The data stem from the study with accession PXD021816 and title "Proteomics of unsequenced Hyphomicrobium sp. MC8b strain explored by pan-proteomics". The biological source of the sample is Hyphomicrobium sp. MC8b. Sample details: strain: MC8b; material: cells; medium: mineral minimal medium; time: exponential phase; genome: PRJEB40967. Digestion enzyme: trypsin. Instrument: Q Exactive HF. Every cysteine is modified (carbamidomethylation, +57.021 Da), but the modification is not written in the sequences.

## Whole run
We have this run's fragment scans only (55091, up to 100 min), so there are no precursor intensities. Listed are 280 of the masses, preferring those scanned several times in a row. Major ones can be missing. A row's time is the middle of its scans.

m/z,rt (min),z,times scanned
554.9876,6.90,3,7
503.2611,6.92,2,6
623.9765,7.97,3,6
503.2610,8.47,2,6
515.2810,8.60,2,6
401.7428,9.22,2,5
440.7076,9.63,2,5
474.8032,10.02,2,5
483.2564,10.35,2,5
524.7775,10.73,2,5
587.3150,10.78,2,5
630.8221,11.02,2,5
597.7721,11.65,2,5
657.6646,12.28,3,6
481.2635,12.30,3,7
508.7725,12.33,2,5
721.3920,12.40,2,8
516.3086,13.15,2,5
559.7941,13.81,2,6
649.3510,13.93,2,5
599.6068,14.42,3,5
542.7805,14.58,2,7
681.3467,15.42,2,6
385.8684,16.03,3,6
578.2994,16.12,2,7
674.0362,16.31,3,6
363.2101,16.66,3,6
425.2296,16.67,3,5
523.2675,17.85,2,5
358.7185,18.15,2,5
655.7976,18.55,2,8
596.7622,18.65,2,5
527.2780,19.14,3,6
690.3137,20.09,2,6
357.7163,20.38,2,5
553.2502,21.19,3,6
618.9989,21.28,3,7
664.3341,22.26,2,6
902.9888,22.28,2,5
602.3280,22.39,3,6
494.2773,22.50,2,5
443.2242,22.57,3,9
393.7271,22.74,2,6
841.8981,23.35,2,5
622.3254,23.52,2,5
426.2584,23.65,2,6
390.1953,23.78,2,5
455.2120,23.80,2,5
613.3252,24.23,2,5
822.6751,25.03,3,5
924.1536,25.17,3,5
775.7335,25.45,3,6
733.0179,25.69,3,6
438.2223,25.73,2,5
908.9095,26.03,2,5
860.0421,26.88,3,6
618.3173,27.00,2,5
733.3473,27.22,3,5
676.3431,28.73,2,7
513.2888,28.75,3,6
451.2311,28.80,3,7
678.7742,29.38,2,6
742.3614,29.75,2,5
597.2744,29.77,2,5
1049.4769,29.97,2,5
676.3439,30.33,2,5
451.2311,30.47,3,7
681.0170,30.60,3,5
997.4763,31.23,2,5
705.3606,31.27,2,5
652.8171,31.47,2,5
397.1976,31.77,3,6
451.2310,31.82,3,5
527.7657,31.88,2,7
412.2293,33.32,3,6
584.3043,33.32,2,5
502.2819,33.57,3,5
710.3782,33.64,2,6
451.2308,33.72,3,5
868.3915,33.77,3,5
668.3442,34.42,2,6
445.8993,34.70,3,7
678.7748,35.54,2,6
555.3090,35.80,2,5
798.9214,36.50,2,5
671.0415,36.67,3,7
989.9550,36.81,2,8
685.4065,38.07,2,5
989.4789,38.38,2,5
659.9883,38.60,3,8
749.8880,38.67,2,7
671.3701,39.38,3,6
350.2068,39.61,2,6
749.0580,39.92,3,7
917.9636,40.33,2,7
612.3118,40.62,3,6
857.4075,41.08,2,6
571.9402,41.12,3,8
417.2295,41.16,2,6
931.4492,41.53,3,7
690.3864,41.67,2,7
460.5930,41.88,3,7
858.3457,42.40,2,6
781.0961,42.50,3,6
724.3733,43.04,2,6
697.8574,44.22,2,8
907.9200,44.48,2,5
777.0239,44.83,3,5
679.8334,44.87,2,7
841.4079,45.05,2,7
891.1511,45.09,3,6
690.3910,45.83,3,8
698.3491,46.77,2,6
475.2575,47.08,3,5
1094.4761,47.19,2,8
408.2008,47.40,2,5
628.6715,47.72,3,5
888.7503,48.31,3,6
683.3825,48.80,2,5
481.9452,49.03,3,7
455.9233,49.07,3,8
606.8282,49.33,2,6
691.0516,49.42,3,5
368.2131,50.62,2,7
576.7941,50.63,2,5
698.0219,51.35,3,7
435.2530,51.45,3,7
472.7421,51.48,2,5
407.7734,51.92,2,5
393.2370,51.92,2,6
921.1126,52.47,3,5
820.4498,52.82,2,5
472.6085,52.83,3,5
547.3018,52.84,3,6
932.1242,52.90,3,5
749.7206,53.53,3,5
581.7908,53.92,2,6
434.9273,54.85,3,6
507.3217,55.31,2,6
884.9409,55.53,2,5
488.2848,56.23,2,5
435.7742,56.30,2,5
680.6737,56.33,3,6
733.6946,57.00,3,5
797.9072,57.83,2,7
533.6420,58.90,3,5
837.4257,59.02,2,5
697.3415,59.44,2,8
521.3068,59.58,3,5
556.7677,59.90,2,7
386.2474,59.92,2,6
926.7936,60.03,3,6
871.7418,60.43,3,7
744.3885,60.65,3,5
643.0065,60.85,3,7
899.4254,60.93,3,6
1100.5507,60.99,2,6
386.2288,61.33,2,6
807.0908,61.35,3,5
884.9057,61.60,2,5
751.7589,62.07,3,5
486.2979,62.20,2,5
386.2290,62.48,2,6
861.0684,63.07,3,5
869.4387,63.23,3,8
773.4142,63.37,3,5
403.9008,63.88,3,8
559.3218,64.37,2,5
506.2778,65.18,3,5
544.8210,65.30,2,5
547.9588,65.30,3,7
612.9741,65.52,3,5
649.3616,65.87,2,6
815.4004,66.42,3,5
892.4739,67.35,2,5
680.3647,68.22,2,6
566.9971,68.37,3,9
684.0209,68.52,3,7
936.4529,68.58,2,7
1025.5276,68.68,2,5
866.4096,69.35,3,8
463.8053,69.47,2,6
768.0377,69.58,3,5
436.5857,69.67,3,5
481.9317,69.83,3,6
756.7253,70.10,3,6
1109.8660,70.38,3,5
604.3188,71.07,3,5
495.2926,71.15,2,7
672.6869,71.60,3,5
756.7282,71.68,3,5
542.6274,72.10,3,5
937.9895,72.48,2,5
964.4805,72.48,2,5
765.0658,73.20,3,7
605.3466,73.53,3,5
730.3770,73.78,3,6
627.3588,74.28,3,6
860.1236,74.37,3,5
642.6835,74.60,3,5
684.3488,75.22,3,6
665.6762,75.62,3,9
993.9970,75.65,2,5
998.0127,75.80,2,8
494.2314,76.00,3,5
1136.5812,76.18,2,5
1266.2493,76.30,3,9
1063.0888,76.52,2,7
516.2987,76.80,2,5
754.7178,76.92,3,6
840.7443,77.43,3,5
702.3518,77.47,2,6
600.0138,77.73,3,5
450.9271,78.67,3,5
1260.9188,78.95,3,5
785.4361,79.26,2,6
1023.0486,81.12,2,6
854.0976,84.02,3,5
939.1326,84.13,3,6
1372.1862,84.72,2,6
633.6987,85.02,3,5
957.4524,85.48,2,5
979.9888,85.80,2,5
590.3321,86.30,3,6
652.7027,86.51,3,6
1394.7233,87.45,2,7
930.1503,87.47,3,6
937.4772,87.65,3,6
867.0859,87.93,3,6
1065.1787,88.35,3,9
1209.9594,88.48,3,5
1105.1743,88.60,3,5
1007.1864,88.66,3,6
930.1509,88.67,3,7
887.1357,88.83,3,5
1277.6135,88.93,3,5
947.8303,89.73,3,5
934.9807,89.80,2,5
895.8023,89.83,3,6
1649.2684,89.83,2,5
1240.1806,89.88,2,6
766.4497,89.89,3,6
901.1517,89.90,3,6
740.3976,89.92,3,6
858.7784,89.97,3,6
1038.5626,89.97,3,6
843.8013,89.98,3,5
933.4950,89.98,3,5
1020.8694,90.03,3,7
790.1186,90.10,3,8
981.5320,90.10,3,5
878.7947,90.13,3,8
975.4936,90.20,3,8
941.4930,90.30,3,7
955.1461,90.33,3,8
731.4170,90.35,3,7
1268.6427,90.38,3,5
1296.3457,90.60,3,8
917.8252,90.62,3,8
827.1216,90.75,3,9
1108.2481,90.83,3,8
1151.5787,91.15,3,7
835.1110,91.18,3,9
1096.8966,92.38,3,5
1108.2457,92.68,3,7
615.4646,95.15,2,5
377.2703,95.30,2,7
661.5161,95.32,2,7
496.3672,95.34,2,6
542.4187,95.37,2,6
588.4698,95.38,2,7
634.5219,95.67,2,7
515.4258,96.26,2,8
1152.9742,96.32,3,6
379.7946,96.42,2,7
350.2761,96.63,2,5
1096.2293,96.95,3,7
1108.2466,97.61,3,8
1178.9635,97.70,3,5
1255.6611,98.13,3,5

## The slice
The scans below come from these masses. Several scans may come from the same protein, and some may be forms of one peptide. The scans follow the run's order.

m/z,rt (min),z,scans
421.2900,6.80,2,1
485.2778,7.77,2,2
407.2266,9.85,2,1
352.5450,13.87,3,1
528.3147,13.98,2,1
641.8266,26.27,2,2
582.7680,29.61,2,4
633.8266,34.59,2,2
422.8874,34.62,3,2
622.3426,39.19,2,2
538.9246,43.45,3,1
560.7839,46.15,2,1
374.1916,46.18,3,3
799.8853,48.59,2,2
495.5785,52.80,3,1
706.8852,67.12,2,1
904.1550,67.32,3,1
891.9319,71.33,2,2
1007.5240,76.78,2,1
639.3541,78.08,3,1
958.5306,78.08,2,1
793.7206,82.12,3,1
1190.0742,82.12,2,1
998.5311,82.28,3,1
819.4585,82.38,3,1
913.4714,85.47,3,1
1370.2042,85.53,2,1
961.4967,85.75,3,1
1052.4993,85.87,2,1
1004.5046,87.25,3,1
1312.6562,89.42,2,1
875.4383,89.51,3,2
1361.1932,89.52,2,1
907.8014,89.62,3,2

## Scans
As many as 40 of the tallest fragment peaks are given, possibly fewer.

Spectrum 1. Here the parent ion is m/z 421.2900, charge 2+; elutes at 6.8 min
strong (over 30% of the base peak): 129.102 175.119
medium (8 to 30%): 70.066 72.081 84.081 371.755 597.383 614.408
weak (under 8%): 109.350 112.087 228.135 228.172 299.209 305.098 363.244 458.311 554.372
Potential peptides:
* VKAVLRR, leaning, 80%
Protein: Two component transcriptional regulator, winged helix family (SAMN04488557_0409, A0A1I7MV67, Hyphomicrobium facile), if the peptide is right
Peak labels: 175.119 is y1; 371.755 is y6(2+); 84.081 is imm K-NH3; 597.383 is y5-NH3; 72.081 is imm V; 614.408 is y5; 363.244 is y6-NH3(2+); 228.172 is b2; 299.209 is b3; 112.087 is imm R-NH3

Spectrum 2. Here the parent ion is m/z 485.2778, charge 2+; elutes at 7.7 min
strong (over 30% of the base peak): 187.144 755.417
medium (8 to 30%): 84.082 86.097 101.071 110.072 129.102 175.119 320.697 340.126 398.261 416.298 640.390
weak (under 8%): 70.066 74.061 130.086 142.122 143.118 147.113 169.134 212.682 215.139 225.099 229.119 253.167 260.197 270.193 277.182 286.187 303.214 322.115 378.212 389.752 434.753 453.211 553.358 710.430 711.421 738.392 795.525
Potential peptides:
* TIDSHIKR, confident, 99%
Protein: Two component transcriptional regulator, winged helix family (SAMN04488557_0409, A0A1I7MV67, Hyphomicrobium facile)
Peak labels: 187.144 is a2; 755.417 is y6; 175.119 is y1; 86.097 is imm L/I; 640.390 is y5; 416.298 is y3; 84.082 is imm K-NH3; 110.072 is imm H; 320.697 is y5(2+); 340.126 is internal DSH; 277.182 is y4(2+); 215.139 is b2; 303.214 is y2; 378.212 is y6(2+); 553.358 is y4; 225.099 is internal SH; 74.061 is a1; 453.211 is internal IDSH; 322.115 is internal DSH-H2O; 434.753 is y7(2+); 286.187 is y2-NH3; 738.392 is y6-NH3; 229.119 is internal ID

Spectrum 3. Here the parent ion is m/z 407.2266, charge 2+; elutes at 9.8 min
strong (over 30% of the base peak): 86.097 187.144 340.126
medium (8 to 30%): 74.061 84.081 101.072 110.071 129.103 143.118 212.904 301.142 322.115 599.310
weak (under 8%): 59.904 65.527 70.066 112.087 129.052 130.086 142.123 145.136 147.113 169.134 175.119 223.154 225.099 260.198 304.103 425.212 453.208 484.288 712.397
Against scan 2, this peptide measures about 156.10 Da lighter. Moved by the same mass: scan 2's y2 to 147.113 (y1 here), y3 to 260.198 (y2 here), y5 to 484.288 (y4 here), y6 to 599.310 (y5 here).
Potential peptides:
* TIDSHIK, fairly confident, 90%
Protein: Two component transcriptional regulator, winged helix family (SAMN04488557_0409, A0A1I7MV67, Hyphomicrobium facile)
Peak labels: 187.144 is a2; 86.097 is imm L/I; 340.126 is internal DSH; 84.081 is imm K-NH3; 110.071 is imm H; 129.103 is y1-H2O; 322.115 is internal DSH-H2O; 599.310 is y5; 74.061 is a1; 453.208 is internal IDSH; 225.099 is internal SH; 130.086 is y1-NH3; 484.288 is y4; 147.113 is y1; 712.397 is y6; 260.198 is y2

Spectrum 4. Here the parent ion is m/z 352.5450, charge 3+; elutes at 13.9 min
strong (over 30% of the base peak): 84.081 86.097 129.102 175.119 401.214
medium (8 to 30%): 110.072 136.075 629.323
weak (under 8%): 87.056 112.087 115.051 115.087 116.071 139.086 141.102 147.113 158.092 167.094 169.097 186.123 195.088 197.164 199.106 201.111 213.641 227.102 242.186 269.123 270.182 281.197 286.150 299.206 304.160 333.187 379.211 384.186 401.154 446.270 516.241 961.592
Potential peptides:
* GKLKLDPER, confident, 99%
Protein: Two component transcriptional regulator, winged helix family (SAMN04488557_0409, A0A1I7MV67, Hyphomicrobium facile)
Peak labels: 401.214 is y3; 84.081 is imm K-NH3; 175.119 is y1; 86.097 is imm L/I; 629.323 is y5; 186.123 is b2; 201.111 is y3(2+); 299.206 is b3; 158.092 is y1-NH3; 141.102 is b3-H2O(2+); 242.186 is internal KL; 304.160 is y2; 516.241 is y4; 169.097 is b2-NH3; 199.106 is internal PE-CO; 227.102 is internal PE; 112.087 is imm R-NH3; 384.186 is y3-NH3; 281.197 is b3-H2O; 286.150 is y2-H2O; 379.211 is y6(2+)

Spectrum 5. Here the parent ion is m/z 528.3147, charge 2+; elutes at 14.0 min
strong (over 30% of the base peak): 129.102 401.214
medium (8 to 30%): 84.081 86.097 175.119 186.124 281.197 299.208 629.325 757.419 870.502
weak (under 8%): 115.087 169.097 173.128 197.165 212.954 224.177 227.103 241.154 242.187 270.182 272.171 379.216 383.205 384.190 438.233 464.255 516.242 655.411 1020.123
Same neutral mass as scan 4, in a different charge state and at about the same time. The peaks in common include scan 4's b2, b3, y1, y3, y4, y5 and y6(2+).
Potential peptides:
* GKLKLDPER, confident, 99%
Protein: Two component transcriptional regulator, winged helix family (SAMN04488557_0409, A0A1I7MV67, Hyphomicrobium facile)
Peak labels: 401.214 is y3; 175.119 is y1; 186.124 is b2; 84.081 is imm K-NH3; 281.197 is b3-H2O; 757.419 is y6; 629.325 is y5; 299.208 is b3; 870.502 is y7; 86.097 is imm L/I; 384.190 is y3-NH3; 242.187 is internal KL; 169.097 is b2-NH3; 516.242 is y4; 655.411 is b6; 227.103 is internal PE; 379.216 is y6(2+); 383.205 is y3-H2O

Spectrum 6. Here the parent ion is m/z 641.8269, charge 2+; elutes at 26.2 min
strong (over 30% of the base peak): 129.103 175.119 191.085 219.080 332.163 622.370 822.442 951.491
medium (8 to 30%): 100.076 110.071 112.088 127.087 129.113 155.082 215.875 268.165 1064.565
Potential peptides:
* M(ox)ALEAEGYKVR, confident, 99%
Protein: Two component transcriptional regulator, winged helix family (SAMN04488557_0409, A0A1I7MV67, Hyphomicrobium facile)
Peak labels: 951.491 is y8; 191.085 is a2; 175.119 is y1; 822.442 is y7; 219.080 is b2; 332.163 is b3; 622.370 is y5; 1064.565 is y9; 268.165 is b3-CH4SO; 155.082 is b2-CH4SO; 129.113 is imm R; 112.088 is imm R-NH3

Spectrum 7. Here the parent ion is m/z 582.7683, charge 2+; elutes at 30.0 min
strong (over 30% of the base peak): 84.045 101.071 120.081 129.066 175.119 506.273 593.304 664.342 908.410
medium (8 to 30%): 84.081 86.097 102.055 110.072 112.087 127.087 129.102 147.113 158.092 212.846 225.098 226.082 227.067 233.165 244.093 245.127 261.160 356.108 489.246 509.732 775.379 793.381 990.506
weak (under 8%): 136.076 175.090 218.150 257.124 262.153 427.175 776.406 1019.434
Potential peptides:
* GAQDEASP(ox)FAR, tentative, 60%
Protein: Lysophospholipase (SAMN04488557_0571, A0A1I7MWI5, Hyphomicrobium facile), if the peptide is right
Peak labels: 101.071 is a2; 175.119 is y1; 664.342 is y6; 506.273 is y4; 120.081 is imm F; 84.045 is imm E-H2O; 593.304 is y5; 129.066 is b2; 908.410 is y8; 793.381 is y7; 244.093 is internal QD; 102.055 is imm E; 489.246 is y4-NH3; 158.092 is y1-NH3; 509.732 is y9-H2O(2+); 775.379 is y7-H2O; 112.087 is imm R-NH3; 1019.434 is y9-NH3; 257.124 is b3

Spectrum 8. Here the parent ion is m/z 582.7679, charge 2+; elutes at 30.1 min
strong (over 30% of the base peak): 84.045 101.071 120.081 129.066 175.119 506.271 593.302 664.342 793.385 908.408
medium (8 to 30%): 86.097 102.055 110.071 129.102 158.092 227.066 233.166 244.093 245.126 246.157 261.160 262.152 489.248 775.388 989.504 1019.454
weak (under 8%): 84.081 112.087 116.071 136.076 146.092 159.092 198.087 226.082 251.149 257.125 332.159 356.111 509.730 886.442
Potential peptides:
* GAQDEASP(ox)FAR, leaning, 70%
Protein: Lysophospholipase (SAMN04488557_0571, A0A1I7MWI5, Hyphomicrobium facile), if the peptide is right
Peak labels: 101.071 is a2; 175.119 is y1; 506.271 is y4; 664.342 is y6; 593.302 is y5; 120.081 is imm F; 908.408 is y8; 129.066 is b2; 84.045 is imm E-H2O; 793.385 is y7; 489.248 is y4-NH3; 244.093 is internal QD; 158.092 is y1-NH3; 1019.454 is y9-NH3; 246.157 is y2; 102.055 is imm E; 509.730 is y9-H2O(2+); 112.087 is imm R-NH3; 257.125 is b3; 332.159 is internal P(ox)FA

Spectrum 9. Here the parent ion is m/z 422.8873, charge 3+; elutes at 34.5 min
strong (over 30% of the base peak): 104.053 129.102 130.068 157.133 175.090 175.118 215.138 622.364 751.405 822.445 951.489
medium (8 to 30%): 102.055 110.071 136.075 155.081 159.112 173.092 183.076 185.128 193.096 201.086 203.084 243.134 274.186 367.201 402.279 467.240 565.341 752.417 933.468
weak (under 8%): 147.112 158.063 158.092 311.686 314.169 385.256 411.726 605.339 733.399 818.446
Relative to scan 6, this peptide measures about 16.00 Da lighter. Recurring here: that scan's y1, y5, y7 and y8. Moved by the same mass: scan 6's b2 to 203.084.
Potential peptides:
* MALEAEGYKVR, confident, 99%
Protein: Two component transcriptional regulator, winged helix family (SAMN04488557_0409, A0A1I7MV67, Hyphomicrobium facile)
Peak labels: 104.053 is imm M; 157.133 is internal AL-CO; 822.445 is y7; 622.364 is y5; 175.090 is a2; 175.118 is y1; 215.138 is internal LE-CO; 951.489 is y8; 751.405 is y6; 185.128 is internal AL; 102.055 is imm E; 243.134 is internal LE; 402.279 is y3; 136.075 is imm Y; 203.084 is b2; 274.186 is y2; 173.092 is internal EA-CO; 201.086 is internal EA; 565.341 is y4; 183.076 is internal EA-H2O; 367.201 is y6-H2O(2+); 467.240 is y8-H2O(2+); 933.468 is y8-H2O; 158.092 is y1-NH3; 733.399 is y6-H2O; 314.169 is internal ALE; 605.339 is y5-NH3; 311.686 is y5(2+); 411.726 is y7(2+); 385.256 is y3-NH3

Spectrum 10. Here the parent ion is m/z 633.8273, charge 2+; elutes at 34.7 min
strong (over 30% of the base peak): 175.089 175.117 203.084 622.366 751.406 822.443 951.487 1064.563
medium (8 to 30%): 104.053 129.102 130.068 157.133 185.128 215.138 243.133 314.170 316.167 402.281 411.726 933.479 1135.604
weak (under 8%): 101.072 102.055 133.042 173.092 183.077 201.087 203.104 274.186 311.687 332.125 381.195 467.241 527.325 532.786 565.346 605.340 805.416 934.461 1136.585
Same neutral mass as scan 9, at another charge and at about the same time. The peaks in common include scan 9's y3, y4, y5, y5(2+), y6, y7, y7(2+) and y8.
Potential peptides:
* MALEAEGYKVR, confident, 99%
Protein: Two component transcriptional regulator, winged helix family (SAMN04488557_0409, A0A1I7MV67, Hyphomicrobium facile)
Peak labels: 203.084 is b2; 822.443 is y7; 951.487 is y8; 175.089 is a2; 622.366 is y5; 751.406 is y6; 1064.563 is y9; 175.117 is y1; 243.133 is internal LE; 316.167 is b3; 104.053 is imm M; 157.133 is internal AL-CO; 185.128 is internal AL; 1135.604 is y10; 215.138 is internal LE-CO; 411.726 is y7(2+); 314.170 is internal ALE; 933.479 is y8-H2O; 402.281 is y3; 532.786 is y9(2+); 467.241 is y8-H2O(2+); 565.346 is y4; 934.461 is y8-NH3; 605.340 is y5-NH3; 274.186 is y2; 173.092 is internal EA-CO; 805.416 is y7-NH3; 201.087 is internal EA; 102.055 is imm E; 183.077 is internal EA-H2O; 311.687 is y5(2+)

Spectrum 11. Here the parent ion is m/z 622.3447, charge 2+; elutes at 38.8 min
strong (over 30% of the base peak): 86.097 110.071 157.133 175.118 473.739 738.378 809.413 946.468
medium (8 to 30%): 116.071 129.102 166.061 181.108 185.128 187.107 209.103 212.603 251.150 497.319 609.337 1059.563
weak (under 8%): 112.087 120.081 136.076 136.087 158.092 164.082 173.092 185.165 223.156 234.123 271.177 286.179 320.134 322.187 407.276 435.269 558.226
Potential peptides:
* ALLHAEGYTIR, confident, 99%
Protein: MerR HTH family regulatory protein (SAMN04488557_1789, A0A1I7NE68, Hyphomicrobium facile)
Peak labels: 110.071 is imm H; 809.413 is y7; 86.097 is imm L/I; 738.378 is y6; 473.739 is y8(2+); 157.133 is a2; 946.468 is y8; 175.118 is y1; 185.128 is b2; 609.337 is y5; 251.150 is internal LH; 209.103 is internal HA; 181.108 is internal HA-CO; 1059.563 is y9; 223.156 is internal LH-CO; 136.076 is imm Y; 322.187 is internal LHA; 158.092 is y1-NH3; 407.276 is a4; 271.177 is y2-NH3; 435.269 is b4; 112.087 is imm R-NH3

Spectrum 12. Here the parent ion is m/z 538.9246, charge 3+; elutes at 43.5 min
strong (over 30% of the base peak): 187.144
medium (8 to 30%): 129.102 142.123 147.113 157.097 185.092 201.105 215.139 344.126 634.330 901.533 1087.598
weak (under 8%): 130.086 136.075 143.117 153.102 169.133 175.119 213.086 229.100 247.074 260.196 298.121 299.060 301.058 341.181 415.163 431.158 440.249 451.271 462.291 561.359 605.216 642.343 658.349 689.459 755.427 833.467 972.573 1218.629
Potential peptides:
* M(ox)GADDYIAKPFSQR, tentative, 60%
Protein: Two component transcriptional regulator, winged helix family (SAMN04488557_0409, A0A1I7MV67, Hyphomicrobium facile), if the peptide is right
Peak labels: 634.330 is y5; 136.075 is imm Y; 175.119 is y1; 833.467 is y7; 605.216 is b6-CH4SO

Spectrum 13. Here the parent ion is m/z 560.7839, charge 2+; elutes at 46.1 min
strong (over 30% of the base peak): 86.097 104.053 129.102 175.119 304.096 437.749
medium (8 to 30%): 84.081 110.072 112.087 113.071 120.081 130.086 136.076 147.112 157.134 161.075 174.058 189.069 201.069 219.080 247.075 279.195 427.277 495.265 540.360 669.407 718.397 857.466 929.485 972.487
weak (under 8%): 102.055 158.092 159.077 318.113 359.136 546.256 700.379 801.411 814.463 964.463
Potential peptides:
* MDGMELLRR, confident, 98%
Protein: Two component transcriptional regulator, winged helix family (SAMN04488557_0409, A0A1I7MV67, Hyphomicrobium facile)
Peak labels: 437.749 is y7(2+); 175.119 is y1; 104.053 is imm M; 86.097 is imm L/I; 304.096 is b3; 112.087 is imm R-NH3; 669.407 is y5-NH3; 857.466 is y7-NH3; 247.075 is b2; 540.360 is y4-NH3; 972.487 is y8-NH3; 161.075 is internal GM-CO; 189.069 is internal GM; 279.195 is y4(2+); 219.080 is a2; 427.277 is y3-NH3; 495.265 is y8(2+); 318.113 is internal GME; 158.092 is y1-NH3; 102.055 is imm E

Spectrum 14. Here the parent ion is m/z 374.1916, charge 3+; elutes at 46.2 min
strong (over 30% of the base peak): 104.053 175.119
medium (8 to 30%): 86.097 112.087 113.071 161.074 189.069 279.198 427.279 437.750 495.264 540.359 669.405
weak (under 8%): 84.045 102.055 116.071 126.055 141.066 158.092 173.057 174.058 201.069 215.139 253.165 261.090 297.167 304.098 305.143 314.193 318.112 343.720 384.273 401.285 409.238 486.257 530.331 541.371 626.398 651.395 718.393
Same neutral mass as scan 13, at another charge and at about the same time. Shared peaks include scan 13's b3, y1, y4(2+), y7(2+) and y8(2+).
Potential peptides:
* MDGMELLRR, confident, 99%
Protein: Two component transcriptional regulator, winged helix family (SAMN04488557_0409, A0A1I7MV67, Hyphomicrobium facile)
Peak labels: 104.053 is imm M; 175.119 is y1; 437.750 is y7(2+); 161.074 is internal GM-CO; 540.359 is y4-NH3; 669.405 is y5-NH3; 86.097 is imm L/I; 427.279 is y3-NH3; 279.198 is y4(2+); 112.087 is imm R-NH3; 189.069 is internal GM; 495.264 is y8(2+); 314.193 is y2-NH3; 102.055 is imm E; 318.112 is internal GME; 158.092 is y1-NH3; 409.238 is y6(2+); 261.090 is internal ME; 343.720 is y5(2+); 173.057 is internal DG; 304.098 is b3; 84.045 is imm E-H2O; 486.257 is y8-H2O(2+)

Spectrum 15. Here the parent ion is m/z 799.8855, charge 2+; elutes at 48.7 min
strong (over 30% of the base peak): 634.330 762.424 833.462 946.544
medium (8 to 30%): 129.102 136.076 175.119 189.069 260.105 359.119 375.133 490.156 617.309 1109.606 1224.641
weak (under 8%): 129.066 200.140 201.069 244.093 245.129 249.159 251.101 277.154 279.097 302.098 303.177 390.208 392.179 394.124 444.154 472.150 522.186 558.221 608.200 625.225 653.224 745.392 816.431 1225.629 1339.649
Potential peptides:
* MGADDYIAKPFSQR, confident, 99%
Protein: Two component transcriptional regulator, winged helix family (SAMN04488557_0409, A0A1I7MV67, Hyphomicrobium facile)
Peak labels: 634.330 is y5; 833.462 is y7; 946.544 is y8; 762.424 is y6; 175.119 is y1; 1109.606 is y9; 189.069 is b2; 136.076 is imm Y; 490.156 is b5; 375.133 is b4; 359.119 is internal GADD; 617.309 is y5-NH3; 260.105 is b3; 1224.641 is y10; 394.124 is internal DDY; 279.097 is internal DY; 472.150 is b5-H2O; 653.224 is b6; 200.140 is internal AK; 244.093 is internal GAD; 816.431 is y7-NH3; 302.098 is internal ADD; 249.159 is internal YI-CO; 625.225 is a6; 392.179 is internal DYI; 390.208 is y3; 251.101 is internal DY-CO; 277.154 is internal YI; 303.177 is y2; 245.129 is internal PF; 745.392 is y6-NH3; 129.066 is internal GA

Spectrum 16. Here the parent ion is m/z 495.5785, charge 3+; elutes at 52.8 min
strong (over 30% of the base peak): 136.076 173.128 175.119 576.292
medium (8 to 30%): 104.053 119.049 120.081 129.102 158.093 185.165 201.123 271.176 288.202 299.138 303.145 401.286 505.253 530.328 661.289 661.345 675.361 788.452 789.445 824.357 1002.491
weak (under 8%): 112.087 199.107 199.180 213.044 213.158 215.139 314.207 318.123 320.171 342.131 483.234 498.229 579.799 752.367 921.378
Potential peptides:
* YYRPEDMELLR, confident, 99%
Protein: MerR HTH family regulatory protein (SAMN04488557_1789, A0A1I7NE68, Hyphomicrobium facile)
Peak labels: 136.076 is imm Y; 175.119 is y1; 824.357 is b6; 401.286 is y3; 530.328 is y4; 1002.491 is y8; 288.202 is y2; 299.138 is a2; 104.053 is imm M; 158.093 is y1-NH3; 271.176 is y2-NH3; 483.234 is b3; 112.087 is imm R-NH3; 320.171 is internal YR; 579.799 is y9(2+); 342.131 is internal PED; 498.229 is internal RPED

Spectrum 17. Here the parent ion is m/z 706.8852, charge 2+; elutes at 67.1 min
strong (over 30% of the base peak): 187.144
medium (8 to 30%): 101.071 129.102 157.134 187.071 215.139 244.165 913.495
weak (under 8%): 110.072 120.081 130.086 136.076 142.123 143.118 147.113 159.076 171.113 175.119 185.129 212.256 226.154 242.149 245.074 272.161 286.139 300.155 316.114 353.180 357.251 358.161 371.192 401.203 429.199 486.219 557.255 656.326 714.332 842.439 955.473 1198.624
Potential peptides:
* TIGEVADELQIPK, confident, 99%
Protein: MerR HTH family regulatory protein (SAMN04488557_1789, A0A1I7NE68, Hyphomicrobium facile)
Peak labels: 187.144 is a2; 244.165 is y2; 215.139 is b2; 187.071 is internal GE; 129.102 is y1-H2O; 913.495 is y8; 101.071 is imm Q; 286.139 is internal GEV; 147.113 is y1; 429.199 is internal ADEL; 1198.624 is y11; 272.161 is b3; 143.118 is internal IG-CO; 401.203 is b4; 316.114 is internal ADE; 371.192 is internal ELQ; 242.149 is internal LQ; 357.251 is y3; 358.161 is internal DEL; 300.155 is internal IGE; 226.154 is y2-H2O; 486.219 is internal DELQ; 245.074 is internal DE; 130.086 is y1-NH3; 171.113 is internal IG; 353.180 is internal ELQ-H2O; 159.076 is internal GE-CO

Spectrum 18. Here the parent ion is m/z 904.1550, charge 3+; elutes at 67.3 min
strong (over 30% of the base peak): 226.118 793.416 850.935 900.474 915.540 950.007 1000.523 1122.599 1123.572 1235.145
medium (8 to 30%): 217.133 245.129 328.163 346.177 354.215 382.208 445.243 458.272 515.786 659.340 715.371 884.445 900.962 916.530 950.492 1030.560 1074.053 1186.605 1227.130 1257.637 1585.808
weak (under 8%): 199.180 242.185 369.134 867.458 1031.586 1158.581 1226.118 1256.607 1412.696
Potential peptides: unknown

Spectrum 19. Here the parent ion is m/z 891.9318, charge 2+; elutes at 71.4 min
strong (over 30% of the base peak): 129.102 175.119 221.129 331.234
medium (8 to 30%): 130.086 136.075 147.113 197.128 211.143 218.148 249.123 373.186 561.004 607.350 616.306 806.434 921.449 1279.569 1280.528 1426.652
Potential peptides:
* AALTFNDEDAQFELAK, confident, 99%
Protein: Sel1 repeat-containing protein (SAMN04488557_1829, A0A1I7NEL0, Hyphomicrobium facile)
Peak labels: 129.102 is y1-H2O; 331.234 is y3; 147.113 is y1; 1426.652 is y12; 1279.569 is y11; 806.434 is y7; 607.350 is y5; 921.449 is y8; 218.148 is y2; 130.086 is y1-NH3

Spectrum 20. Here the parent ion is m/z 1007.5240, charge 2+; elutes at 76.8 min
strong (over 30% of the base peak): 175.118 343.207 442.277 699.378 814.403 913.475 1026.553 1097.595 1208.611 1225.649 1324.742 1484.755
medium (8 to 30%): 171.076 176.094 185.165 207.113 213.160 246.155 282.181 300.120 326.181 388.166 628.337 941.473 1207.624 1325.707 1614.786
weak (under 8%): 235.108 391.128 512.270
Potential peptides: unknown

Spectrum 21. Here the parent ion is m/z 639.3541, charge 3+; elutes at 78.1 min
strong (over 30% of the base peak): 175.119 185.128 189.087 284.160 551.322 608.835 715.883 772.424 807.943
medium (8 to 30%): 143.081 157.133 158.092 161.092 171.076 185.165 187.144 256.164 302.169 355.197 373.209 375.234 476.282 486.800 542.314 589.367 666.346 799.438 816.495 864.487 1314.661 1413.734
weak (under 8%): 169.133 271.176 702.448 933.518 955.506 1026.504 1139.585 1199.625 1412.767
Potential peptides:
* STIALVDDERNILTSLR, confident, 99%
Protein: Two component transcriptional regulator, winged helix family (SAMN04488557_0409, A0A1I7MV67, Hyphomicrobium facile)
Peak labels: 807.943 is y14(2+); 551.322 is y9(2+); 772.424 is y13(2+); 284.160 is b3-H2O; 608.835 is y10(2+); 715.883 is y12(2+); 175.119 is y1; 185.128 is internal IA; 189.087 is b2; 864.487 is y15(2+); 157.133 is internal IA-CO; 486.800 is y8(2+); 589.367 is y5; 161.092 is a2; 171.076 is b2-H2O; 816.495 is y7; 1314.661 is y11-NH3; 302.169 is b3; 476.282 is y4; 666.346 is y11(2+); 373.209 is b4; 1413.734 is y12-NH3; 355.197 is b4-H2O; 542.314 is y9-H2O(2+); 158.092 is y1-NH3; 375.234 is y3; 702.448 is y6; 271.176 is y2-NH3

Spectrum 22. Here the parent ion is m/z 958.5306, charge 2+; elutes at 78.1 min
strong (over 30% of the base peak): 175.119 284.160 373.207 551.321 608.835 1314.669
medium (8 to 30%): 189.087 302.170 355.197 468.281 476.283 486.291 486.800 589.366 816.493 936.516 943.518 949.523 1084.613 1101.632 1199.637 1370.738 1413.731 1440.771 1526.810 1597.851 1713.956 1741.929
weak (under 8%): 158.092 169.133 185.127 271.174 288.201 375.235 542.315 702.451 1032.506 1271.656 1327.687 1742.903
Same neutral mass as scan 21, at another charge and at about the same time. Shared peaks include that scan's y3, y4, y5, y6, y7, y8(2+), y9(2+) and y10(2+).
Potential peptides:
* STIALVDDERNILTSLR, confident, 99%
Protein: Two component transcriptional regulator, winged helix family (SAMN04488557_0409, A0A1I7MV67, Hyphomicrobium facile)
Peak labels: 551.321 is y9(2+); 608.835 is y10(2+); 175.119 is y1; 373.207 is b4; 284.160 is b3-H2O; 1314.669 is y11-NH3; 1413.731 is y12-NH3; 949.523 is prec-H2O(2+); 302.170 is b3; 486.800 is y8(2+); 1526.810 is y13-NH3; 816.493 is y7; 1597.851 is y14-NH3; 355.197 is b4-H2O; 476.283 is y4; 1084.613 is y9-NH3; 589.366 is y5; 189.087 is b2; 1199.637 is y10-NH3; 1440.771 is b13; 486.291 is b5; 468.281 is b5-H2O; 1741.929 is b16; 1101.632 is y9; 185.127 is internal IA; 375.235 is y3; 1327.687 is b12; 288.201 is y2; 158.092 is y1-NH3; 542.315 is y9-H2O(2+); 271.174 is y2-NH3; 702.451 is y6

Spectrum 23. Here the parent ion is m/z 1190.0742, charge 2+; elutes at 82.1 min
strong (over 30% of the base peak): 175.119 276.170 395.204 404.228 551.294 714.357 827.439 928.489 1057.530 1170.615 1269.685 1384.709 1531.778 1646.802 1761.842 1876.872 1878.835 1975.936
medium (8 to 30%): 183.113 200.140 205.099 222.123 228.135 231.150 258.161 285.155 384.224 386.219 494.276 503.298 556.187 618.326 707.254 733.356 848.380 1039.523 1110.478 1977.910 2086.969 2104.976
Potential peptides:
* FKQVDDDFDVIETLYGVGYR, confident, 99%
Protein: Two component transcriptional regulator, winged helix family (SAMN04488557_0409, A0A1I7MV67, Hyphomicrobium facile)
Peak labels: 1170.615 is y10; 1269.685 is y11; 404.228 is b3; 1057.530 is y9; 1876.872 is y16; 276.170 is b2; 928.489 is y8; 1531.778 is y13; 1384.709 is y12; 1646.802 is y14; 1975.936 is y17; 714.357 is y6; 1761.842 is y15; 551.294 is y5; 395.204 is y3; 827.439 is y7; 175.119 is y1; 2086.969 is y18-NH3; 503.298 is b4; 228.135 is internal QV; 200.140 is internal QV-CO; 386.219 is b3-H2O; 494.276 is y4; 1110.478 is b9; 258.161 is b2-H2O; 618.326 is b5; 848.380 is b7; 733.356 is b6; 1039.523 is y9-H2O

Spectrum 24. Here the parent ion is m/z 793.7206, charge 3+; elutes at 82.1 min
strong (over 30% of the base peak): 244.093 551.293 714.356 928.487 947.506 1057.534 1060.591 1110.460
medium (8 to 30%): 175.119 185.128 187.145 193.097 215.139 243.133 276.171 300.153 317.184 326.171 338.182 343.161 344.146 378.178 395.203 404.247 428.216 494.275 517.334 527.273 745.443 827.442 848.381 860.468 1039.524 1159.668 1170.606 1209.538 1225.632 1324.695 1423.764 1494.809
Same neutral mass as scan 23, at another charge and at about the same time. Shared peaks include that scan's y3, y4, y5, y6, y7, y8, y9 and y10.
Potential peptides:
* FKQVDDDFDVIETLYGVGYR, confident, 99%
Protein: Two component transcriptional regulator, winged helix family (SAMN04488557_0409, A0A1I7MV67, Hyphomicrobium facile)
Peak labels: 714.356 is y6; 551.293 is y5; 928.487 is y8; 1057.534 is y9; 1110.460 is b9; 827.442 is y7; 1209.538 is b10; 175.119 is y1; 215.139 is internal TL; 343.161 is internal QVD; 395.203 is y3; 1170.606 is y10; 243.133 is internal IE; 276.171 is b2; 1039.524 is y9-H2O; 378.178 is y3-NH3; 848.381 is b7; 187.145 is internal TL-CO; 494.275 is y4; 338.182 is y2

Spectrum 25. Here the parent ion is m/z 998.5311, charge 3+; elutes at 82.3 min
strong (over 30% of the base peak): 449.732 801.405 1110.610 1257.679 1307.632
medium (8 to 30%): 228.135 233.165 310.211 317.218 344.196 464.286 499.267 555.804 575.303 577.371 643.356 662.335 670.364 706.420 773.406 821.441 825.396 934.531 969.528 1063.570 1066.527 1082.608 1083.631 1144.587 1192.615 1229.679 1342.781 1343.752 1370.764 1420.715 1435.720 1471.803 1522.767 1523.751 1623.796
Potential peptides:
* VRQQSAMPVIFLTSKDEEIDELFGLK, confident, 99%
Protein: Two component transcriptional regulator, winged helix family (SAMN04488557_0409, A0A1I7MV67, Hyphomicrobium facile)
Peak labels: 801.405 is b7; 1110.610 is b10; 1307.632 is y11; 1257.679 is b11; 449.732 is b8(2+); 1082.608 is a10; 317.218 is y3; 1623.796 is y14; 1522.767 is y13; 464.286 is y4; 1370.764 is b12; 670.364 is b6; 499.267 is b9(2+); 821.441 is y7; 1192.615 is y10; 1229.679 is a11; 706.420 is y6; 773.406 is a7; 934.531 is y8; 310.211 is internal PVI; 1063.570 is y9; 555.804 is b10(2+); 1144.587 is b20(2+); 1435.720 is y12; 577.371 is y5; 1471.803 is b13

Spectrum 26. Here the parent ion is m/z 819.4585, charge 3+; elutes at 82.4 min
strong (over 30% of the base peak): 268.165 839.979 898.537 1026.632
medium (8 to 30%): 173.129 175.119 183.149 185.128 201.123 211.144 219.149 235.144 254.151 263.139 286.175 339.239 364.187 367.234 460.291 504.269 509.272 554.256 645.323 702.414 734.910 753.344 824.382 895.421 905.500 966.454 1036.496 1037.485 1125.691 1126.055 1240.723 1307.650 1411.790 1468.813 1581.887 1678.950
Potential peptides:
* LATVYVMPLGGNDVKPVIEALTR, confident, 99%
Peak labels: 898.537 is y8; 839.979 is y16(2+); 268.165 is b3-H2O; 1026.632 is y9; 263.139 is internal VY; 185.128 is b2; 905.500 is y17(2+); 1678.950 is y16; 1468.813 is y14; 1125.691 is y10; 175.119 is y1; 286.175 is b3; 235.144 is internal VY-CO; 554.256 is internal PLGGND; 201.123 is internal TV; 460.291 is y4; 734.910 is y14(2+); 173.129 is internal TV-CO; 367.234 is b4-H2O; 183.149 is internal PL-CO; 1240.723 is y11; 364.187 is internal TVY; 211.144 is internal PL; 1581.887 is y15; 1411.790 is y13; 702.414 is y6

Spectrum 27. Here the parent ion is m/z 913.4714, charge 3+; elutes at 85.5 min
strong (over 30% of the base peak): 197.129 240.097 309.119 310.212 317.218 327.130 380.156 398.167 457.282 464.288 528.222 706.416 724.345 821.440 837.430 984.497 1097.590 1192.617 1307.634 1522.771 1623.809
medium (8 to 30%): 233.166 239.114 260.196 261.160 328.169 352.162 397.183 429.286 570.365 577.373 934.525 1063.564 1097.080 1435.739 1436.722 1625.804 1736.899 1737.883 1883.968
Against scan 25, the neutral mass is about 255.18 Da lighter. Shared peaks include that scan's y7, y8, y9, y10, y11, y12, y13 and y14.
Potential peptides:
* QQSAMPVIFLTSKDEEIDELFGLK, confident, 99%
Protein: Two component transcriptional regulator, winged helix family (SAMN04488557_0409, A0A1I7MV67, Hyphomicrobium facile)
Peak labels: 197.129 is internal PV; 1307.634 is y11; 398.167 is b4-NH3; 327.130 is b3-NH3; 310.212 is internal PVI; 1623.809 is y14; 837.430 is b8-H2O; 240.097 is b2-NH3; 464.288 is y4; 724.345 is b7-H2O; 457.282 is internal PVIF; 528.222 is b5-H2O; 317.218 is y3; 1097.590 is b10-H2O; 1522.771 is y13; 706.416 is y6; 821.440 is y7; 984.497 is b9-H2O; 1192.617 is y10; 239.114 is b2-H2O; 261.160 is internal IF; 934.525 is y8; 577.373 is y5; 1063.564 is y9; 1097.080 is y19(2+); 1435.739 is y12; 397.183 is b4-H2O; 1883.968 is y16; 233.166 is internal IF-CO; 328.169 is internal MPV; 1736.899 is y15; 570.365 is internal PVIFL; 260.196 is y2

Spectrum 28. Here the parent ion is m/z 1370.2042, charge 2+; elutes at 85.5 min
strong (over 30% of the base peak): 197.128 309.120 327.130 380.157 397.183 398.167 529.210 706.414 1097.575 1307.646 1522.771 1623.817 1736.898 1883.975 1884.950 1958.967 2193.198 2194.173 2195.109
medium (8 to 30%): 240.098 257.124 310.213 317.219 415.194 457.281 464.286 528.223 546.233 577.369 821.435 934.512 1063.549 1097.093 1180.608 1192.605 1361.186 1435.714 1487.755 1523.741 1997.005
Potential peptides:
* QQSAMPVIFLTSKDEEIDELFGLK at M+1, confident, 99%
Protein: Two component transcriptional regulator, winged helix family (SAMN04488557_0409, A0A1I7MV67, Hyphomicrobium facile)
Peak labels: 398.167 is b4-NH3; 397.183 is b4-H2O; 2193.198 is y19; 1623.817 is y14; 1307.646 is y11; 529.210 is b5-NH3; 706.414 is y6; 1883.975 is y16; 327.130 is b3-NH3; 1736.898 is y15; 1097.575 is b10-H2O; 197.128 is internal PV; 1522.771 is y13; 464.286 is y4; 528.223 is b5-H2O; 317.219 is y3; 821.435 is y7; 1192.605 is y10; 257.124 is b2; 310.213 is internal PVI; 1097.093 is y19(2+); 240.098 is b2-NH3; 1063.549 is y9; 577.369 is y5; 1361.186 is prec-NH3(2+); 1435.714 is y12; 415.194 is b4; 934.512 is y8; 546.233 is b5; 457.281 is internal PVIF

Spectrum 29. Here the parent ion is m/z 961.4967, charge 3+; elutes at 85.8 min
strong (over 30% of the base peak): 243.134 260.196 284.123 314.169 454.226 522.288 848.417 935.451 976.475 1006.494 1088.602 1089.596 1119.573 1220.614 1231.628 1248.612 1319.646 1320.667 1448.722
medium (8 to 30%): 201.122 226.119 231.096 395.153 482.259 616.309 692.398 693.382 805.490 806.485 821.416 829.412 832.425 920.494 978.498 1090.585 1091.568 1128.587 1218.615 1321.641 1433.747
Potential peptides:
* VRTYGDGVSALEALTEEPADLGIFDIK at M+3, fairly confident, 90%
Protein: Two component transcriptional regulator, winged helix family (SAMN04488557_0409, A0A1I7MV67, Hyphomicrobium facile)
Peak labels: 1089.596 is y10 M+1; 1006.494 is b10; 1088.602 is y10; 284.123 is internal PAD; 1248.612 is b12; 848.417 is b8; 1319.646 is b13; 260.196 is y2; 1119.573 is b11; 522.288 is y4; 314.169 is internal ALE; 935.451 is b9; 454.226 is internal PADLG; 1220.614 is a12; 920.494 is y8; 692.398 is y6; 978.498 is a10; 616.309 is b12-NH3(2+); 805.490 is y7

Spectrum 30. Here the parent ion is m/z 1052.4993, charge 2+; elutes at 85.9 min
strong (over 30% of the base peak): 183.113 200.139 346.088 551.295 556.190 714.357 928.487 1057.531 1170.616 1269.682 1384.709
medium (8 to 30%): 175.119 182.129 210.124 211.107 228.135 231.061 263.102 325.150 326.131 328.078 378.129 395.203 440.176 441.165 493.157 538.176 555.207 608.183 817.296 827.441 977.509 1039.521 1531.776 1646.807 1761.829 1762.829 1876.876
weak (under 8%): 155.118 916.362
Relative to scan 23, the neutral mass is about 275.15 Da lighter. Shared peaks include that scan's y8, y9, y10, y11, y12, y13, y14 and y15.
Potential peptides:
* QVDDDFDVIETLYGVGYR, confident, 99%
Protein: Two component transcriptional regulator, winged helix family (SAMN04488557_0409, A0A1I7MV67, Hyphomicrobium facile)
Peak labels: 1170.616 is y10; 1057.531 is y9; 928.487 is y8; 1269.682 is y11; 1384.709 is y12; 200.139 is a2; 556.190 is b5-NH3; 714.357 is y6; 346.088 is internal DDD; 551.295 is y5; 1531.776 is y13; 395.203 is y3; 175.119 is y1; 555.207 is b5-H2O; 827.441 is y7; 817.296 is b7-H2O; 211.107 is b2-NH3; 231.061 is internal DD; 440.176 is b4-H2O; 228.135 is b2; 210.124 is b2-H2O; 441.165 is b4-NH3; 325.150 is b3-H2O; 1762.829 is y15 M+1; 326.131 is b3-NH3; 378.129 is internal DDF; 493.157 is internal DDDF; 1646.807 is y14; 1039.521 is y9-H2O; 263.102 is internal DF; 1761.829 is y15; 916.362 is b8-H2O

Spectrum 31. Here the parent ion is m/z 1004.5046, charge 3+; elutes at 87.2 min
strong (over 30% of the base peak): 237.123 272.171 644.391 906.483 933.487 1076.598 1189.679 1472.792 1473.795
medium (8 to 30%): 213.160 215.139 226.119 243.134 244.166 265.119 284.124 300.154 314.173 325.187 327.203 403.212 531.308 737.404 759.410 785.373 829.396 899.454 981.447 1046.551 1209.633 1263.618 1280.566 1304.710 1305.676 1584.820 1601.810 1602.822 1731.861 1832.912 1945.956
Potential peptides:
* TYGDGVSALEALTEEPADLGIFDIKMPR at M+3, fairly confident, 90%
Protein: Two component transcriptional regulator, winged helix family (SAMN04488557_0409, A0A1I7MV67, Hyphomicrobium facile)
Peak labels: 1473.795 is y13 M+1; 1472.792 is y13; 237.123 is a2; 644.391 is y5; 1189.679 is y10; 1076.598 is y9; 272.171 is y2; 906.483 is y7; 284.124 is internal PAD; 1602.822 is y14 M+1; 1601.810 is y14; 243.134 is internal LE; 531.308 is y4; 215.139 is internal LT; 403.212 is y3; 300.154 is internal ADL; 265.119 is b2; 1584.820 is y14-NH3; 759.410 is y6; 314.173 is internal ALE; 1304.710 is y11

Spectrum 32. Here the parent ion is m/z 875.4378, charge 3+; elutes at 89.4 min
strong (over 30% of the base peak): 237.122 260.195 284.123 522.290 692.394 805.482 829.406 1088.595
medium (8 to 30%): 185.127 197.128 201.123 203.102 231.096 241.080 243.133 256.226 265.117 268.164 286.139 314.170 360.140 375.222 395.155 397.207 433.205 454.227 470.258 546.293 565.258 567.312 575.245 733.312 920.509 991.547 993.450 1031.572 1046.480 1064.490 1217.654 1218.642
Potential peptides:
* TYGDGVSALEALTEEPADLGIFDIK, confident, 99%
Protein: Two component transcriptional regulator, winged helix family (SAMN04488557_0409, A0A1I7MV67, Hyphomicrobium facile)
Peak labels: 1088.595 is y10; 237.122 is a2; 284.123 is internal PAD; 260.195 is y2; 692.394 is y6; 522.290 is y4; 805.482 is y7; 454.227 is internal PADLG; 920.509 is y8; 231.096 is internal TE; 265.117 is b2; 991.547 is y9; 397.207 is internal PADL; 1046.480 is b11-H2O; 733.312 is b8-H2O; 567.312 is internal PADLGI; 1217.654 is y11; 1064.490 is b11; 203.102 is internal TE-CO; 360.140 is internal TEE; 286.139 is internal DLG; 433.205 is internal GIFD; 243.133 is internal LE; 185.127 is internal AL; 375.222 is y3; 993.450 is b10; 314.170 is internal ALE; 575.245 is b6-H2O

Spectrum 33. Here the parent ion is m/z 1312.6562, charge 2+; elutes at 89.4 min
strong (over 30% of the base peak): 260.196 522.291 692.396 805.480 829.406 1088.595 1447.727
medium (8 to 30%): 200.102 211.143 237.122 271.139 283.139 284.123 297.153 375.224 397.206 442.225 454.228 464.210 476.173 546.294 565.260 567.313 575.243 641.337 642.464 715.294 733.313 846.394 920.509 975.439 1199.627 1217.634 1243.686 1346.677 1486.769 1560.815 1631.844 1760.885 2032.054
The same neutral mass as scan 32, in a different charge state and at about the same time. Recurring here: that scan's y2, y3, y4, y6, y7, y8, y10 and y11.
Potential peptides:
* TYGDGVSALEALTEEPADLGIFDIK, confident, 99%
Protein: Two component transcriptional regulator, winged helix family (SAMN04488557_0409, A0A1I7MV67, Hyphomicrobium facile)
Peak labels: 1088.595 is y10; 805.480 is y7; 1447.727 is y13; 522.291 is y4; 692.396 is y6; 260.196 is y2; 1217.634 is y11; 1346.677 is y12; 1560.815 is y14; 284.123 is internal PAD; 454.228 is internal PADLG; 1631.844 is y15; 397.206 is internal PADL; 575.243 is b6-H2O; 920.509 is y8; 567.313 is internal PADLGI; 237.122 is a2; 1760.885 is y16; 476.173 is b5-H2O; 733.313 is b8-H2O; 1199.627 is y11-H2O; 375.224 is y3; 846.394 is b9-H2O; 975.439 is b10-H2O; 2032.054 is y19

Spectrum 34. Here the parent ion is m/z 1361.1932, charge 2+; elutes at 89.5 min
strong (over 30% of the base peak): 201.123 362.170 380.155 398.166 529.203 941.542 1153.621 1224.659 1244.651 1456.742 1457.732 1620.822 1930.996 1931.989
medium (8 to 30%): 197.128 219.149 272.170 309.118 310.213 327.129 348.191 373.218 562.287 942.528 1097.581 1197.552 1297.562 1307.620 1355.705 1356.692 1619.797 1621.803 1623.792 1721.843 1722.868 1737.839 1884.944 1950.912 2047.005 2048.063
Relative to scan 25, the neutral mass is about 272.20 Da lighter. Shared peaks include scan 25's y11 and y14. Moved by the same mass: scan 25's b6 to 398.166 (b4 here), b7 to 529.203 (b5 here).
Potential peptides:
* (pyro)-QQSAMPVIFLTSKDEEIDELFGLK, tentative, 60%
Protein: Two component transcriptional regulator, winged helix family (SAMN04488557_0409, A0A1I7MV67, Hyphomicrobium facile), if the peptide is right
Peak labels: 398.166 is b4; 380.155 is b4-H2O; 529.203 is b5; 327.129 is b3; 1623.792 is y14; 309.118 is b3-H2O; 1307.620 is y11

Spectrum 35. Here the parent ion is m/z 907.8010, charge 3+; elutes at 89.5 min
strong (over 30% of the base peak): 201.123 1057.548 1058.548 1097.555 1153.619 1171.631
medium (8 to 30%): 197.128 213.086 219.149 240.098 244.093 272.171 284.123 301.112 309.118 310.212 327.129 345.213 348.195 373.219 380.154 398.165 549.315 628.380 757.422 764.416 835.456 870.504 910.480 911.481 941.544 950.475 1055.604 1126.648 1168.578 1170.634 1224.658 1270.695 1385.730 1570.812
Potential peptides:
* (pyro)-QQSAMPVIFLTSKDEEIDELFGLK, tentative, 60%
Protein: Two component transcriptional regulator, winged helix family (SAMN04488557_0409, A0A1I7MV67, Hyphomicrobium facile), if the peptide is right
Peak labels: 1153.619 is y20-H2O(2+); 309.118 is b3-H2O; 380.154 is b4-H2O; 398.165 is b4; 327.129 is b3; 310.212 is internal PVI; 240.098 is b2
Probable second peptide in the scan: DQGQDVLFFVDNIFR (2+, m/z 906.95): 244.093 is b2; 301.112 is b3; 549.315 is y4; 910.480 is y7; 1057.548 is y8; 1170.634 is y9

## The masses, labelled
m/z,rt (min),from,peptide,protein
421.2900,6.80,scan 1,VKAVLRR (uncertain),"Two component transcriptional regulator, winged helix family (A0A1I7MV67), if the peptide is right"
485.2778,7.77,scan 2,TIDSHIKR,"Two component transcriptional regulator, winged helix family (A0A1I7MV67)"
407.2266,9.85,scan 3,TIDSHIK,"Two component transcriptional regulator, winged helix family (A0A1I7MV67)"
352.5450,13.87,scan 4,GKLKLDPER,"Two component transcriptional regulator, winged helix family (A0A1I7MV67)"
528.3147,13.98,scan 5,GKLKLDPER,"Two component transcriptional regulator, winged helix family (A0A1I7MV67)"
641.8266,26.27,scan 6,M(ox)ALEAEGYKVR,"Two component transcriptional regulator, winged helix family (A0A1I7MV67)"
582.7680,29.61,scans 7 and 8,GAQDEASP(ox)FAR (uncertain),"Lysophospholipase (A0A1I7MWI5), if the peptide is right"
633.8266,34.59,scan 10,MALEAEGYKVR,"Two component transcriptional regulator, winged helix family (A0A1I7MV67)"
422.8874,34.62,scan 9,MALEAEGYKVR,"Two component transcriptional regulator, winged helix family (A0A1I7MV67)"
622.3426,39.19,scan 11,ALLHAEGYTIR,MerR HTH family regulatory protein (A0A1I7NE68)
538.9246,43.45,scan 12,M(ox)GADDYIAKPFSQR (uncertain),"Two component transcriptional regulator, winged helix family (A0A1I7MV67), if the peptide is right"
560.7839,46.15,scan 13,MDGMELLRR,"Two component transcriptional regulator, winged helix family (A0A1I7MV67)"
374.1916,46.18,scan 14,MDGMELLRR,"Two component transcriptional regulator, winged helix family (A0A1I7MV67)"
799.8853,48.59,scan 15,MGADDYIAKPFSQR,"Two component transcriptional regulator, winged helix family (A0A1I7MV67)"
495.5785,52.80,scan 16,YYRPEDMELLR,MerR HTH family regulatory protein (A0A1I7NE68)
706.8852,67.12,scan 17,TIGEVADELQIPK,MerR HTH family regulatory protein (A0A1I7NE68)
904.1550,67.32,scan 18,unknown,-
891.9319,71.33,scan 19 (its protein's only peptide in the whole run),AALTFNDEDAQFELAK,Sel1 repeat-containing protein (A0A1I7NEL0) (rests on one peptide)
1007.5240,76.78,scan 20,unknown,-
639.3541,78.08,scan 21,STIALVDDERNILTSLR,"Two component transcriptional regulator, winged helix family (A0A1I7MV67)"
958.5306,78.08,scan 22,STIALVDDERNILTSLR,"Two component transcriptional regulator, winged helix family (A0A1I7MV67)"
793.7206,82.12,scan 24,FKQVDDDFDVIETLYGVGYR,"Two component transcriptional regulator, winged helix family (A0A1I7MV67)"
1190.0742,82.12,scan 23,FKQVDDDFDVIETLYGVGYR,"Two component transcriptional regulator, winged helix family (A0A1I7MV67)"
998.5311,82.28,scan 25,VRQQSAMPVIFLTSKDEEIDELFGLK,"Two component transcriptional regulator, winged helix family (A0A1I7MV67)"
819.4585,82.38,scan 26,LATVYVMPLGGNDVKPVIEALTR,-
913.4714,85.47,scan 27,QQSAMPVIFLTSKDEEIDELFGLK,"Two component transcriptional regulator, winged helix family (A0A1I7MV67)"
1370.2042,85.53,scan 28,QQSAMPVIFLTSKDEEIDELFGLK at M+1,"Two component transcriptional regulator, winged helix family (A0A1I7MV67)"
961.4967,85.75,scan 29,VRTYGDGVSALEALTEEPADLGIFDIK at M+3,"Two component transcriptional regulator, winged helix family (A0A1I7MV67)"
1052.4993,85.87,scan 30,QVDDDFDVIETLYGVGYR,"Two component transcriptional regulator, winged helix family (A0A1I7MV67)"
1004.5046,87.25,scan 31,TYGDGVSALEALTEEPADLGIFDIKMPR at M+3,"Two component transcriptional regulator, winged helix family (A0A1I7MV67)"
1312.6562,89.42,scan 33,TYGDGVSALEALTEEPADLGIFDIK,"Two component transcriptional regulator, winged helix family (A0A1I7MV67)"
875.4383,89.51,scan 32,TYGDGVSALEALTEEPADLGIFDIK,"Two component transcriptional regulator, winged helix family (A0A1I7MV67)"
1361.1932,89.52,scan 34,(pyro)-QQSAMPVIFLTSKDEEIDELFGLK (uncertain),"Two component transcriptional regulator, winged helix family (A0A1I7MV67), if the peptide is right"
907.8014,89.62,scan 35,(pyro)-QQSAMPVIFLTSKDEEIDELFGLK (uncertain),"Two component transcriptional regulator, winged helix family (A0A1I7MV67), if the peptide is right"

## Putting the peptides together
- Scans 2, 3, 4, 5, 6, 9, 10, 13, 14, 15, 21, 22, 23, 24, 25, 27, 28, 29, 30, 31, 32 and 33: 14 peptides of Two component transcriptional regulator, winged helix family (SAMN04488557_0409, A0A1I7MV67, Hyphomicrobium facile). These scans cover residues 5-109, 141-149, 200-207 and 212-231 of its 234 residues. Scans 1, 12, 34 and 35 may belong here too.
- Scans 11, 16 and 17: 3 peptides of MerR HTH family regulatory protein (SAMN04488557_1789, A0A1I7NE68, Hyphomicrobium facile). These scans cover residues 10-22, 46-56 and 60-70 of its 175 residues.